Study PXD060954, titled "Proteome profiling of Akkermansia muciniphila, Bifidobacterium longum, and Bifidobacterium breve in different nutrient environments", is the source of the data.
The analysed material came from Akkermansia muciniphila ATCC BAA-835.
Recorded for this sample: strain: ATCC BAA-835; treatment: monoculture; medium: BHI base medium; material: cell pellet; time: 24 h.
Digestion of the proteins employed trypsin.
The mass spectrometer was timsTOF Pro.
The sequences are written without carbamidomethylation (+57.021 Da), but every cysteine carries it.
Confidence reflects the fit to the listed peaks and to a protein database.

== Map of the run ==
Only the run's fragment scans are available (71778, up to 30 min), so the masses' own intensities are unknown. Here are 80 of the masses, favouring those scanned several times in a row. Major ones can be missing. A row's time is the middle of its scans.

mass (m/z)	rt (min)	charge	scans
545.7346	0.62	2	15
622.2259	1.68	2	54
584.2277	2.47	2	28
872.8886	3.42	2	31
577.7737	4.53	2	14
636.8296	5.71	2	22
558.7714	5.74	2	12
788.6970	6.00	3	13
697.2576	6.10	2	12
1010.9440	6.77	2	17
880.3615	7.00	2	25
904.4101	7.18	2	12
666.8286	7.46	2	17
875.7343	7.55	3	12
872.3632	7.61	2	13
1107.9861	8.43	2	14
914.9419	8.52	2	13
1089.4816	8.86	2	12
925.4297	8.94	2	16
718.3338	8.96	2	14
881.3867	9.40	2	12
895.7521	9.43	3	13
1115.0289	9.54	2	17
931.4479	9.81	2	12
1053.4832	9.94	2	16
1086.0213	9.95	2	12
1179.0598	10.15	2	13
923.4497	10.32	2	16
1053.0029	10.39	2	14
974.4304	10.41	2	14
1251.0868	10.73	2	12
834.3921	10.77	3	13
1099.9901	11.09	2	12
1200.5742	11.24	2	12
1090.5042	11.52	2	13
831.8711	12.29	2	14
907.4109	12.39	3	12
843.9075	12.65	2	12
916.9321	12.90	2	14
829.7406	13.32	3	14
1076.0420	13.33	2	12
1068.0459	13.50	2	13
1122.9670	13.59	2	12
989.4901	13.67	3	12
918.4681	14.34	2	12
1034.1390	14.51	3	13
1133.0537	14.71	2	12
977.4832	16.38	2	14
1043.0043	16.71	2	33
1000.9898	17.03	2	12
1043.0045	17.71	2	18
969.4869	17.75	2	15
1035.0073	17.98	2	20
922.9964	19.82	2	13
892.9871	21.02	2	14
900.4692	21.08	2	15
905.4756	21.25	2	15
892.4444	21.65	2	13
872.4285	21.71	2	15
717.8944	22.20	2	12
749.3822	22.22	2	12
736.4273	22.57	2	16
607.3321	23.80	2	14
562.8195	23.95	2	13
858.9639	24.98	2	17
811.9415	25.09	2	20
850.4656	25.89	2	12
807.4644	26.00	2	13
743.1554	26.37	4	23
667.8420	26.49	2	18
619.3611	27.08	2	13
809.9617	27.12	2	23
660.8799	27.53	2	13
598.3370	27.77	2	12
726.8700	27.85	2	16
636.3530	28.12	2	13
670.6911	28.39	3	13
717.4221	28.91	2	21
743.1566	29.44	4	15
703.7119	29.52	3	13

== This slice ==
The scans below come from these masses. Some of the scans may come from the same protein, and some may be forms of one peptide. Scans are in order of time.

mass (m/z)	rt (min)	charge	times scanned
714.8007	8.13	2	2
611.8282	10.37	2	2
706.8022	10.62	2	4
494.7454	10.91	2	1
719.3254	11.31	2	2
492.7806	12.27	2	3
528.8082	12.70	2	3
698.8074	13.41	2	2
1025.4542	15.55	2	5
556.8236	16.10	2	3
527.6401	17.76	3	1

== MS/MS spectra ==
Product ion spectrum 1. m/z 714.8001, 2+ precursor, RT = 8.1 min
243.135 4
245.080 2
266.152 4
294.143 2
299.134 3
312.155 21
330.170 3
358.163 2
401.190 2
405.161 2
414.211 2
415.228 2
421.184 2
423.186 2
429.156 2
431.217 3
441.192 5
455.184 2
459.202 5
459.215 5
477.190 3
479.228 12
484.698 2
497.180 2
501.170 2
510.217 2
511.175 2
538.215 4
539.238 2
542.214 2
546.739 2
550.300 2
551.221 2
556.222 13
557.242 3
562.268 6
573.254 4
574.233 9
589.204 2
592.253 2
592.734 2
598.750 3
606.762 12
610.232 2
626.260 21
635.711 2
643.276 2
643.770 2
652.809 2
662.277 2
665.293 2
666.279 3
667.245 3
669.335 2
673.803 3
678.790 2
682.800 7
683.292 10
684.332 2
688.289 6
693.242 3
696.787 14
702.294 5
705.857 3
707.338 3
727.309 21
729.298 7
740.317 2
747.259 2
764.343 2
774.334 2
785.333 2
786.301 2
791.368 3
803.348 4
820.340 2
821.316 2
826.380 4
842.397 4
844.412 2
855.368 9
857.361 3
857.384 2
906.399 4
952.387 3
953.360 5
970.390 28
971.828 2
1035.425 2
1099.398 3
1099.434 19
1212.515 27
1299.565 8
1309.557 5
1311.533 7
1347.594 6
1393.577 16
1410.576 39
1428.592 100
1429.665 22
Match: ESLEDQTM[+15.9949]NM[+15.9949]AK, near certain
What each peak is: 1428.592 p, 970.390 y8, 1212.515 y10, 626.260 y5, 727.309 y6, 312.155 b3-H2O, 1099.434 y9, 556.222 b5-H2O, 479.228 y4, 606.762 y10^2+, 574.233 b5, 855.368 y7, 1299.565 y11, 682.800 p-CH4SO^2+, 702.294 b6, 953.360 y8-NH3, 441.192 b4-H2O, 459.202 b4, 906.399 y8-CH4SO, 803.348 b7, 477.190 y8-NH3^2+, 330.170 b3, 791.368 y7-CH4SO, 952.387 y8-H2O, 785.333 b7-H2O, 358.163 int LED, 786.301 b7-NH3, 415.228 y4-CH4SO

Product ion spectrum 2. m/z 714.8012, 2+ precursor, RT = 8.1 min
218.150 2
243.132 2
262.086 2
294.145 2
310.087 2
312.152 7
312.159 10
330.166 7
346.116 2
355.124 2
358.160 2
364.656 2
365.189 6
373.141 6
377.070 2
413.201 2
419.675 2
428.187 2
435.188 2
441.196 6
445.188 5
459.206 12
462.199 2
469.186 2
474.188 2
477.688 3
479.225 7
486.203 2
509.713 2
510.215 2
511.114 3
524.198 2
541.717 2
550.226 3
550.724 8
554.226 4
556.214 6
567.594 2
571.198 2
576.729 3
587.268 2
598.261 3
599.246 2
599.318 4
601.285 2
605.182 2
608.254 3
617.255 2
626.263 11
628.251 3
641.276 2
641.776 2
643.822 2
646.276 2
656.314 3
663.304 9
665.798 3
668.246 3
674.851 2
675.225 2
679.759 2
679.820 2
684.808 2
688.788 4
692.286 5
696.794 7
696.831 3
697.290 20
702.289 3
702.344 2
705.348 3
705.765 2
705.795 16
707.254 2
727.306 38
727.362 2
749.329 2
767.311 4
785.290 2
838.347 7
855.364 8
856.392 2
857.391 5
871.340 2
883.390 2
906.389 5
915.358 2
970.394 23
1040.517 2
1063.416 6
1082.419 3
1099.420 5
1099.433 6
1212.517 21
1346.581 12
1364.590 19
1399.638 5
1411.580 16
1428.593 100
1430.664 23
The same precursor as scan 1 and at about the same time. Shared peaks include that scan's b6, y4, y5, y6, y7, y8, y9 and y10.
Match: ESLEDQTM[+15.9949]NM[+15.9949]AK, near certain
What each peak is: 1428.593 p, 727.306 y6, 970.394 y8, 1212.517 y10, 705.795 p-H2O^2+, 459.206 b4, 626.263 y5, 312.159 b3-H2O, 855.364 y7, 330.166 b3, 479.225 y4, 838.347 y7-NH3, 1099.433 y9, 441.196 b4-H2O, 365.189 y3, 556.214 b5-H2O, 906.389 y8-CH4SO, 445.188 int SLED, 550.226 y9^2+, 1082.419 y9-NH3, 702.289 b6, 419.675 y7-NH3^2+, 641.776 y11-H2O^2+ isotope, 358.160 int LED, 462.199 y4-NH3, 218.150 y2, 428.187 y7^2+, 641.276 y11-H2O^2+

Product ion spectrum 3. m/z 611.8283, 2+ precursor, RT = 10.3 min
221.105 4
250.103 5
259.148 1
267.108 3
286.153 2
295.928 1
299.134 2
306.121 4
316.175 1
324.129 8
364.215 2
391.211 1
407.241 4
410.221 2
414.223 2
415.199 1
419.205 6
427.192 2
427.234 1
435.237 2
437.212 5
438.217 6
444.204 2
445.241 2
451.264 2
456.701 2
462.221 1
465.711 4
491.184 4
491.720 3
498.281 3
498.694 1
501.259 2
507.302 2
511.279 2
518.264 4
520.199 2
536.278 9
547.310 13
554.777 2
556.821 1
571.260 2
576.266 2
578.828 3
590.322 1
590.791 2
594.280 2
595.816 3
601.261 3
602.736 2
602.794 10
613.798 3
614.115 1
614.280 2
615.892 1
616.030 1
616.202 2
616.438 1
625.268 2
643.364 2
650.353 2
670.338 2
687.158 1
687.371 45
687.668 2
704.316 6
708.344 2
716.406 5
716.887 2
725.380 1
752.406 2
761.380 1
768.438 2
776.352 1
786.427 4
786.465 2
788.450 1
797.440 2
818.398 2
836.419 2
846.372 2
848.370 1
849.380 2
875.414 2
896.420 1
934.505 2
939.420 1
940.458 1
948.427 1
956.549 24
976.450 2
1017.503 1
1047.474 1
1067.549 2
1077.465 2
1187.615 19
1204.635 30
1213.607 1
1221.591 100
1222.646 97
Match: EHGIVPQTVSR, near certain
What each peak is: 1222.646 p, 687.371 y6, 956.549 y9, 547.310 y10^2+, 536.278 b5, 324.129 b3, 419.205 b4-H2O, 437.212 b4, 306.121 b3-H2O, 407.241 int HGIV, 518.264 b5-H2O, 267.108 b2, 768.438 y7-H2O, 445.241 y4-NH3, 590.322 y5, 761.380 b7

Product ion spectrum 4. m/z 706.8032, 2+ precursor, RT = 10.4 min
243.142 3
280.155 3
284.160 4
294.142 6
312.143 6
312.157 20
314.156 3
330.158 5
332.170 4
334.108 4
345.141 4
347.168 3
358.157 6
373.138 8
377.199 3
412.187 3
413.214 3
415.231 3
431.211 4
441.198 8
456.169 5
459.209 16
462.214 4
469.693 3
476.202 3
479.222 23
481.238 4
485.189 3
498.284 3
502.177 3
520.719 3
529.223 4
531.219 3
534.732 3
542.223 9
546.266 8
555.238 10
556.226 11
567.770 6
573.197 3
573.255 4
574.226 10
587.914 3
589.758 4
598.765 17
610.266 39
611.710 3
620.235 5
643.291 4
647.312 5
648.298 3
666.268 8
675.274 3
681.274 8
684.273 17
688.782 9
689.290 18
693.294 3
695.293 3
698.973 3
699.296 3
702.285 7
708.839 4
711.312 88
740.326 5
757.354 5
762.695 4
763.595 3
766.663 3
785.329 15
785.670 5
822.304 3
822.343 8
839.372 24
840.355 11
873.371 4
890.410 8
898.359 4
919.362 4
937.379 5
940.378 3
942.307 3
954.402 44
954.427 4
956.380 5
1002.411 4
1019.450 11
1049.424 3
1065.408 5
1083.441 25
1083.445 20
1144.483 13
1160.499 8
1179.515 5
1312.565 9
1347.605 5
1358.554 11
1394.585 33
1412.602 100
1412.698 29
Against scan 1, this peptide measures about 15.99 Da lighter. Recurring here: scan 1's b4, b5, b6 and y4. Shifted by that mass: scan 1's y5 to 610.266, y6 to 711.312, y7 to 839.372, y8 to 954.402, y9 to 1083.445.
Match: ESLEDQTMNM[+15.9949]AK, near certain
What each peak is: 1412.602 p, 711.312 y6, 954.402 y8, 610.266 y5, 839.372 y7, 479.222 y4, 1083.445 y9, 312.157 b3-H2O, 598.765 y10^2+, 684.273 b6-H2O, 459.209 b4, 785.329 b7-H2O, 556.226 b5-H2O, 574.226 b5, 542.223 y9^2+, 822.343 y7-NH3, 441.198 b4-H2O, 546.266 y5-CH4SO, 702.285 b6, 358.157 int LED, 1065.408 y9-H2O, 1179.515 y10-NH3, 330.158 b3, 937.379 y8-NH3, 647.312 y6-CH4SO, 345.141 int DQT, 589.758 y10-H2O^2+, 431.211 a4, 415.231 y4-CH4SO, 693.294 y6-H2O

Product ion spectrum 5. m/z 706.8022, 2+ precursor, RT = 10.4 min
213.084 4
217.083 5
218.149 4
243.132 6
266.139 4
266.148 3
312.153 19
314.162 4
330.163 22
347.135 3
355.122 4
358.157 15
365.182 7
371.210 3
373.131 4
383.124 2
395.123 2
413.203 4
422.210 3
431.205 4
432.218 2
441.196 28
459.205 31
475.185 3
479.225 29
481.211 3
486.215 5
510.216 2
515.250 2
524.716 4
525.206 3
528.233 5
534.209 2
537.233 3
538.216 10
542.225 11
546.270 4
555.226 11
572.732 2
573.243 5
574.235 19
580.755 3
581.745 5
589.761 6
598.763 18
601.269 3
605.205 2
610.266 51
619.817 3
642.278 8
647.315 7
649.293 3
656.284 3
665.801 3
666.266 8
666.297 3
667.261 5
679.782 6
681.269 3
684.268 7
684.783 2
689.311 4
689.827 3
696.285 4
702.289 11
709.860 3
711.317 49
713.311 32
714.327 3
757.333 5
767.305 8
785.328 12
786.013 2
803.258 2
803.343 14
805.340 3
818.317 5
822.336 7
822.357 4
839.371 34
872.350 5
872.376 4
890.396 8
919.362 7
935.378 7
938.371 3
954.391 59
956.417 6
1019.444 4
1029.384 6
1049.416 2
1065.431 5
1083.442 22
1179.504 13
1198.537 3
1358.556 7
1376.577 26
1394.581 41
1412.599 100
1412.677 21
Same precursor as scan 4 and at about the same time. The peaks in common include scan 4's y4, y5, y6, y7, y8, y9, y9^2+ and y10^2+.
Match: ESLEDQTMNM[+15.9949]AK, near certain
What each peak is: 1412.599 p, 954.391 y8, 610.266 y5, 711.317 y6, 839.371 y7, 459.205 b4, 479.225 y4, 441.196 b4-H2O, 330.163 b3, 1083.442 y9, 312.153 b3-H2O, 574.235 b5, 598.763 y10^2+, 358.157 int LED, 803.343 b7, 1179.504 y10-NH3, 785.328 b7-H2O, 702.289 b6, 542.225 y9^2+, 642.278 y11^2+, 890.396 y8-CH4SO, 684.268 b6-H2O, 365.182 y3, 647.315 y6-CH4SO, 589.761 y10-H2O^2+, 243.132 int LE, 217.083 b2, 486.215 int LEDQ, 1065.431 y9-H2O, 546.270 y5-CH4SO, 373.131 int EDQ, 218.149 y2, 355.122 int EDQ-H2O, 822.357 y7-NH3, 1019.444 y9-CH4SO, 347.135 int TMN

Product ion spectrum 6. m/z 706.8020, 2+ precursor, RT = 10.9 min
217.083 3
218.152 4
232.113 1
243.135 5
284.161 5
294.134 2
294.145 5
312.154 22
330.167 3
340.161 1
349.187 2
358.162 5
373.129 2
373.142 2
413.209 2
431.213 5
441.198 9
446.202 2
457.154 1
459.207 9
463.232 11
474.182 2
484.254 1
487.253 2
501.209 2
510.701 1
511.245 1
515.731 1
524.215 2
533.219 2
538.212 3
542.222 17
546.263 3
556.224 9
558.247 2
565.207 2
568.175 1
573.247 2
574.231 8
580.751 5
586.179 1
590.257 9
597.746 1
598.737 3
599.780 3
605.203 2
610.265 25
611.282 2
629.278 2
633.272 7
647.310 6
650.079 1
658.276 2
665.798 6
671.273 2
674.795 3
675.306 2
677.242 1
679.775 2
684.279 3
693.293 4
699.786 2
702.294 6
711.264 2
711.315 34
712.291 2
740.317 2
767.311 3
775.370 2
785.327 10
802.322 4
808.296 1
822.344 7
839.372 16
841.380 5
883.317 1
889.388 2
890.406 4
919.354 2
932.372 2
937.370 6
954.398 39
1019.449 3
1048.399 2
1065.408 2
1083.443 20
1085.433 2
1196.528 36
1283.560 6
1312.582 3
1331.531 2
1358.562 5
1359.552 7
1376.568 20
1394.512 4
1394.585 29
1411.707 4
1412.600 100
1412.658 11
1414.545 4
Same precursor as scan 5. A modification may sit on another residue here, which would move the fragments between the two sites. Shared peaks include scan 5's b6, y2, y5, y6, y7, y8, y9 and y9^2+.
Match: ESLEDQTM[+15.9949]NMAK, near certain
What each peak is: 1412.600 p, 954.398 y8, 1196.528 y10, 711.315 y6, 610.265 y5, 312.154 b3-H2O, 1083.443 y9, 542.222 y9^2+, 839.372 y7, 463.232 y4, 785.327 b7-H2O, 441.198 b4-H2O, 556.224 b5-H2O, 459.207 b4, 590.257 y10-NH3^2+, 574.231 b5, 822.344 y7-NH3, 633.272 y11-H2O^2+, 1283.560 y11, 937.370 y8-NH3, 702.294 b6, 243.135 int LE, 431.213 a4, 358.162 int LED, 890.406 y8-CH4SO, 693.293 y6-H2O, 218.152 y2, 684.279 b6-H2O, 217.083 b2, 330.167 b3, 1019.449 y9-CH4SO, 775.370 y7-CH4SO, 349.187 y3, 533.219 y9-H2O^2+, 446.202 y4-NH3, 932.372 b8-H2O, 474.182 int EDQT

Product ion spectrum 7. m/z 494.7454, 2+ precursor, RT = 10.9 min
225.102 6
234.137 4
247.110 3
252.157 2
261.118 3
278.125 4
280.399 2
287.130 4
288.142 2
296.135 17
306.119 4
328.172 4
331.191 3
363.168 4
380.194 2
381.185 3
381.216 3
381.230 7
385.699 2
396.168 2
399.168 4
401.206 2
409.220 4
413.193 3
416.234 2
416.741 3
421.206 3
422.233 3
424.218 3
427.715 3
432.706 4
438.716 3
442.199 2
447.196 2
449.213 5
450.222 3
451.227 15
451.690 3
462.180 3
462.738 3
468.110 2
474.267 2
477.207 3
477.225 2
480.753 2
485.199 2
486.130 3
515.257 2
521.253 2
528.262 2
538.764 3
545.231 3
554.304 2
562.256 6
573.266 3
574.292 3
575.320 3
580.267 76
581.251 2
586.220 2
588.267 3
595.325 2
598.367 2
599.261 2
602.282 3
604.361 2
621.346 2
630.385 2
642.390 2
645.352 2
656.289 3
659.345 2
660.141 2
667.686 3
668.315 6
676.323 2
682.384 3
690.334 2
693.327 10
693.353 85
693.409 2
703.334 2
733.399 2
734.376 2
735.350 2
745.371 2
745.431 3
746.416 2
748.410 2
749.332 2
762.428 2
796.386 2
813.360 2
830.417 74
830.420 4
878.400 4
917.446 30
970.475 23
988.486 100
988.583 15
Match: ASHLEFER, near certain
What each peak is: 988.486 p, 693.353 y5, 580.267 y4, 830.417 y6, 917.446 y7, 296.135 b3, 451.227 y3, 562.256 y4-H2O, 409.220 b4, 278.125 b3-H2O, 287.130 y2-NH3, 450.222 y7-H2O^2+, 676.323 y5-NH3, 380.194 int HLE

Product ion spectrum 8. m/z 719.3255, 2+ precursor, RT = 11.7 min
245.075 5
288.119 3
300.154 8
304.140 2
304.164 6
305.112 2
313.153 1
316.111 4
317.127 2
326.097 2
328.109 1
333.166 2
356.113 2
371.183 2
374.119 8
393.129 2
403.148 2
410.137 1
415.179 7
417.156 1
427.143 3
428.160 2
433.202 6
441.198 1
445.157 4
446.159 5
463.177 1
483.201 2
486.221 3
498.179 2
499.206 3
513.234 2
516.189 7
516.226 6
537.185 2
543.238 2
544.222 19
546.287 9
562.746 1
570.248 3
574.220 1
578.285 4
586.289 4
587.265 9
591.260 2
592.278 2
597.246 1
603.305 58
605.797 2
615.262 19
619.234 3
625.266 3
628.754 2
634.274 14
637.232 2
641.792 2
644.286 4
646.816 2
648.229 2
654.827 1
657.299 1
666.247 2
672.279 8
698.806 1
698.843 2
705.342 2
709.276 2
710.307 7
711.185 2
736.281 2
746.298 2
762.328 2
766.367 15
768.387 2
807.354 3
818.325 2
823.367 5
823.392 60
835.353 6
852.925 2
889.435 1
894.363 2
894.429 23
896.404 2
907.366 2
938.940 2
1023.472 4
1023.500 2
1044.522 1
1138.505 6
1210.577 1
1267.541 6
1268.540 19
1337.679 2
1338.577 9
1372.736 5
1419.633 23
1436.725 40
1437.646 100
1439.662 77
Match: VAEDEAGYGLEER, near certain
What each peak is: 1437.646 p, 823.392 y7, 603.305 y5, 894.429 y8, 544.222 b5, 615.262 b6, 766.367 y6, 634.274 y11^2+, 1338.577 y12, 546.287 y4, 587.265 a6, 300.154 b3, 374.119 int EDE, 672.279 b7, 415.179 b4, 433.202 y3, 1138.505 y10, 304.164 y2, 835.353 b8, 516.226 a5, 1267.541 y11, 445.157 int AEDE, 644.286 a7, 1023.472 y9, 316.111 int AED, 586.289 y5-NH3, 625.266 y11-H2O^2+, 807.354 a8, 597.246 b6-H2O

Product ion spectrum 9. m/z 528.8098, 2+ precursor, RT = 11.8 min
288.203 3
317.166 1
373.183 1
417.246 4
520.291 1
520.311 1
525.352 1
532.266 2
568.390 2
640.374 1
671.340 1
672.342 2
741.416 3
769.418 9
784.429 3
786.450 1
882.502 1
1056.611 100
Match: AALIRDEIR, very likely
What each peak is: 1056.611 p, 769.418 b7, 417.246 y3, 784.429 y6-NH3, 288.203 y2, 532.266 y4, 525.352 b5, 882.502 b8, 520.291 p-NH3^2+, 671.340 y5-NH3, 640.374 b6

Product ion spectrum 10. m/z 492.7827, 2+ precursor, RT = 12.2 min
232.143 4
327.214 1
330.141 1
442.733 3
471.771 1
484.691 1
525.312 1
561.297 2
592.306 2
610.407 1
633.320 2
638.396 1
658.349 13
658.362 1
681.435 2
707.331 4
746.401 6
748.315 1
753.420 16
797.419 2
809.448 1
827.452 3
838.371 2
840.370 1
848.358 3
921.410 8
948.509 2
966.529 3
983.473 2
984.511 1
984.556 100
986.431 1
Match: GIRPTIDGR, near certain
What each peak is: 984.556 p, 753.420 b7, 658.349 y6, 561.297 y5, 797.419 y7-NH3, 327.214 b3, 525.312 b5, 330.141 y3-NH3, 638.396 b6

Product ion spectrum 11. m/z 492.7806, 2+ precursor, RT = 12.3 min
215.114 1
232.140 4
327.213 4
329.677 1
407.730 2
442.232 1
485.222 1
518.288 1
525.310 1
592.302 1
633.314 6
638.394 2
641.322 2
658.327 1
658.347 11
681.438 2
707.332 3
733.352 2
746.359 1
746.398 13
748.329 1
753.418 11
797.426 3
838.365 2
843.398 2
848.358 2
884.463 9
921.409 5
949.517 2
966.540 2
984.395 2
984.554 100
Same precursor as scan 10 and at about the same time. Recurring here: that scan's b3, b5, b6, b7 and y6.
Match: GIRPTIDGR, near certain
What each peak is: 984.554 p, 753.418 b7, 658.347 y6, 327.213 b3, 232.140 y2, 797.426 y7-NH3, 641.322 y6-NH3, 638.394 b6, 407.730 y7^2+, 525.310 b5, 215.114 y2-NH3, 442.232 y4-H2O, 329.677 y6^2+

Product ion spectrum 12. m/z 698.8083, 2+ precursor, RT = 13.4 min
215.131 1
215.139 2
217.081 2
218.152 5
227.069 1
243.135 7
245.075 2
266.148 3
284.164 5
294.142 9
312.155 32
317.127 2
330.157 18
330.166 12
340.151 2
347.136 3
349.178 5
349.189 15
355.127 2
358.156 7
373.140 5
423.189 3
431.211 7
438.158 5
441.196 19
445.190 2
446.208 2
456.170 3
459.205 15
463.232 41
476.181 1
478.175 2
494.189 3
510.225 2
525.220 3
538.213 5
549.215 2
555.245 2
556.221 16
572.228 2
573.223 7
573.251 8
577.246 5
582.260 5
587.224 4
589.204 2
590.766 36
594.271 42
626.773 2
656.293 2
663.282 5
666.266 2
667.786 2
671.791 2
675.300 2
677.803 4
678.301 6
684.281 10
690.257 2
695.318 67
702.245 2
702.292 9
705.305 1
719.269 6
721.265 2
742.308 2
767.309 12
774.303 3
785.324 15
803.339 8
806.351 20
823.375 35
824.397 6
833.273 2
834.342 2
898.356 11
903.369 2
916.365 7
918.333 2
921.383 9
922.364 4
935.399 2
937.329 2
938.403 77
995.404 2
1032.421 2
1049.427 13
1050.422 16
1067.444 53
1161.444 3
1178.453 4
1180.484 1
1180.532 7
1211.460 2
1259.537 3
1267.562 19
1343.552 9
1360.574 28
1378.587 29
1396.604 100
Against scan 6, this peptide measures about 15.99 Da lighter. Shared peaks include that scan's b2, b3, b4, b6, y2, y3 and y4. Shifted by that mass: that scan's y5 to 594.271, y6 to 695.318, y7 to 823.375, y8 to 938.403, y9 to 1067.444.
Match: ESLEDQTMNMAK, near certain
What each peak is: 1396.604 p, 938.403 y8, 695.318 y6, 1067.444 y9, 594.271 y5, 463.232 y4, 590.766 y10^2+, 823.375 y7, 312.155 b3-H2O, 806.351 y7-NH3, 1267.562 y11, 441.196 b4-H2O, 556.221 b5-H2O, 1050.422 y9-NH3, 459.205 b4, 349.189 y3, 785.324 b7-H2O, 1049.427 y9-H2O, 330.166 b3, 684.281 b6-H2O, 921.383 y8-NH3, 702.292 b6, 803.339 b7, 243.135 int LE, 431.211 a4, 1180.532 y10, 916.365 b8-H2O, 577.246 y5-NH3, 218.152 y2, 582.260 y10-NH3^2+, 347.136 int TMN, 1161.444 b10-H2O, 525.220 y9-H2O^2+, 217.081 b2, 478.175 int TMNM, 446.208 y4-NH3, 215.139 int LE-CO, 317.127 int NMA, 445.190 int SLED, 245.075 int ED, 476.181 int DQTM

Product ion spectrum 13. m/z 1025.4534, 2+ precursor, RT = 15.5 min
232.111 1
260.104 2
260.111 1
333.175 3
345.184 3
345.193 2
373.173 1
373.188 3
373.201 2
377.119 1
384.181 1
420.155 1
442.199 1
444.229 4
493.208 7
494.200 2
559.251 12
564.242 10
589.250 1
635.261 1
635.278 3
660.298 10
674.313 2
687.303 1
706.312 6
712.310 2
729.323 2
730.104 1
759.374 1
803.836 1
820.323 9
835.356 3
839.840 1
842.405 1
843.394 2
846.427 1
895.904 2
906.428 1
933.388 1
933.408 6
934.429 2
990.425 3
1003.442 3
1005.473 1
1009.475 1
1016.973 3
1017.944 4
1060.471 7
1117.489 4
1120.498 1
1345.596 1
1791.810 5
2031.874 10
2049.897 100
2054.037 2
Match: CVIADTCIGGPAEAAACADK, near certain
What each peak is: 2049.897 p, 559.251 b5, 564.242 y5, 660.298 b6, 820.323 b7, 493.208 y4, 1060.471 y11, 706.312 y7, 933.408 b8, 1117.489 y12, 444.229 b4, 990.425 b9, 835.356 y8, 635.278 y6, 1003.442 y10, 373.188 b3, 333.175 y3, 260.104 b2, 895.904 y18^2+, 345.193 a3, 803.836 y16^2+, 232.111 a2

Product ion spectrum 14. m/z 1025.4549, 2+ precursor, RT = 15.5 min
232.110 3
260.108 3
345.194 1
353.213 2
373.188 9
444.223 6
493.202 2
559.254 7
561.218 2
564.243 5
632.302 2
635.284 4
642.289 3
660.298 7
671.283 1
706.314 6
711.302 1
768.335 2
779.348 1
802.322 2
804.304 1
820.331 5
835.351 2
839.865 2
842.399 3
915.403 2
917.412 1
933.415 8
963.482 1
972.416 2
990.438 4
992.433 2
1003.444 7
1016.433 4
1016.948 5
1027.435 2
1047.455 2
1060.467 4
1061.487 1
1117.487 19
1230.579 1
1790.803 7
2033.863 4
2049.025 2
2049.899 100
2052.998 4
Same precursor as scan 13 and at about the same time. The peaks in common include scan 13's y4, y5, y6, y7, y8, y10, y11 and y12.
Match: CVIADTCIGGPAEAAACADK, near certain
What each peak is: 2049.899 p, 1117.487 y12, 373.188 b3, 933.415 b8, 559.254 b5, 1790.803 y18, 660.298 b6, 1003.444 y10, 706.314 y7, 444.223 b4, 820.331 b7, 564.243 y5, 1016.948 p-NH3^2+, 990.438 b9, 1060.467 y11, 1016.433 p-H2O^2+, 635.284 y6, 642.289 b6-H2O, 260.108 b2, 232.110 a2, 493.202 y4, 915.403 b8-H2O, 1047.455 b10, 802.322 b7-H2O, 835.351 y8, 632.302 a6, 972.416 b9-H2O, 1230.579 y13, 345.194 a3

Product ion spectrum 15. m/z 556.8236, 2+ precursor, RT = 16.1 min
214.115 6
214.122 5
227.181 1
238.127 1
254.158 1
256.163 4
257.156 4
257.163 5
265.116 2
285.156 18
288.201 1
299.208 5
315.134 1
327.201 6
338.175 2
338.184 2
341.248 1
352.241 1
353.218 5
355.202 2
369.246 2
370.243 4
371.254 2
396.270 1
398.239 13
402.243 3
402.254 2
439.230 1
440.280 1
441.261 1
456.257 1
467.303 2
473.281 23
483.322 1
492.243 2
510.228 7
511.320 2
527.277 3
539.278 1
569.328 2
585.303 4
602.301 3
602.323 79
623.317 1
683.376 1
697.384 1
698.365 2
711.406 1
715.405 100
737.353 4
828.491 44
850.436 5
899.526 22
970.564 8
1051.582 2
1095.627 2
Match: AAAALIEANIR, near certain
What each peak is: 715.405 y6, 602.323 y5, 828.491 y7, 473.281 y4, 899.526 y8, 285.156 b4, 398.239 b5, 970.564 y9, 327.201 int AAAL, 214.122 b3, 256.163 int AAL, 370.243 a5, 585.303 y5-NH3, 402.243 y3, 369.246 int AALI, 511.320 b6, 456.257 y4-NH3, 711.406 b8, 441.261 y8-H2O^2+, 288.201 y2
Probable co-eluting peptide: TYLNIGDYR (2+, m/z 557.78): 265.116 b2, 492.243 b4, 510.228 y4, 623.317 y5, 737.353 y6, 850.436 y7

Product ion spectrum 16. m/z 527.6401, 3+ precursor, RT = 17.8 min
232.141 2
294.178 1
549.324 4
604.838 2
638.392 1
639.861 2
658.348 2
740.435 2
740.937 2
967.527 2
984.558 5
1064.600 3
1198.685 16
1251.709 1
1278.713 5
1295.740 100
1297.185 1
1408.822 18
Match: TALPTIGIRPTIDGR, near certain
What each peak is: 1295.740 y12, 1408.822 y13, 1198.685 y11, 984.558 y9, 1278.713 y12-NH3, 549.324 y10^2+, 658.348 y6, 232.141 y2, 967.527 y9-NH3, 740.937 y14^2+ isotope, 639.861 y12-NH3^2+, 740.435 y14^2+

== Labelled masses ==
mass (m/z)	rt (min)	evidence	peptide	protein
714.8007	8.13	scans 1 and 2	ESLEDQTM[+15.9949]NM[+15.9949]AK	fucI
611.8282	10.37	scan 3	EHGIVPQTVSR	uvrB
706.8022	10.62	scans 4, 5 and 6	ESLEDQTMNM[+15.9949]AK	fucI
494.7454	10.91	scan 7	ASHLEFER	uvrB
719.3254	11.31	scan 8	VAEDEAGYGLEER	uvrB
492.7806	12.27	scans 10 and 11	GIRPTIDGR	fucI
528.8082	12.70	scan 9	AALIRDEIR	uvrB
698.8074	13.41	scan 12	ESLEDQTMNMAK	fucI
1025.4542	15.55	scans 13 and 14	CVIADTCIGGPAEAAACADK	fucI
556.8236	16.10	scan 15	AAAALIEANIR	fucI
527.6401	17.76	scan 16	TALPTIGIRPTIDGR	fucI

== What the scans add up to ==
- Scans 1, 2, 4, 5, 6, 10, 11, 12, 13, 14, 15 and 16: 5 peptides of L-fucose isomerase (fucI, B2UN39). These scans cover residues 3-17, 23-45 and 54-73 of its 592 residues.
- Scans 3, 7, 8 and 9: 4 peptides of UvrABC system protein B (uvrB, B2ULI9). These scans cover residues 635-645, 664-676 and 688-704 of its 715 residues.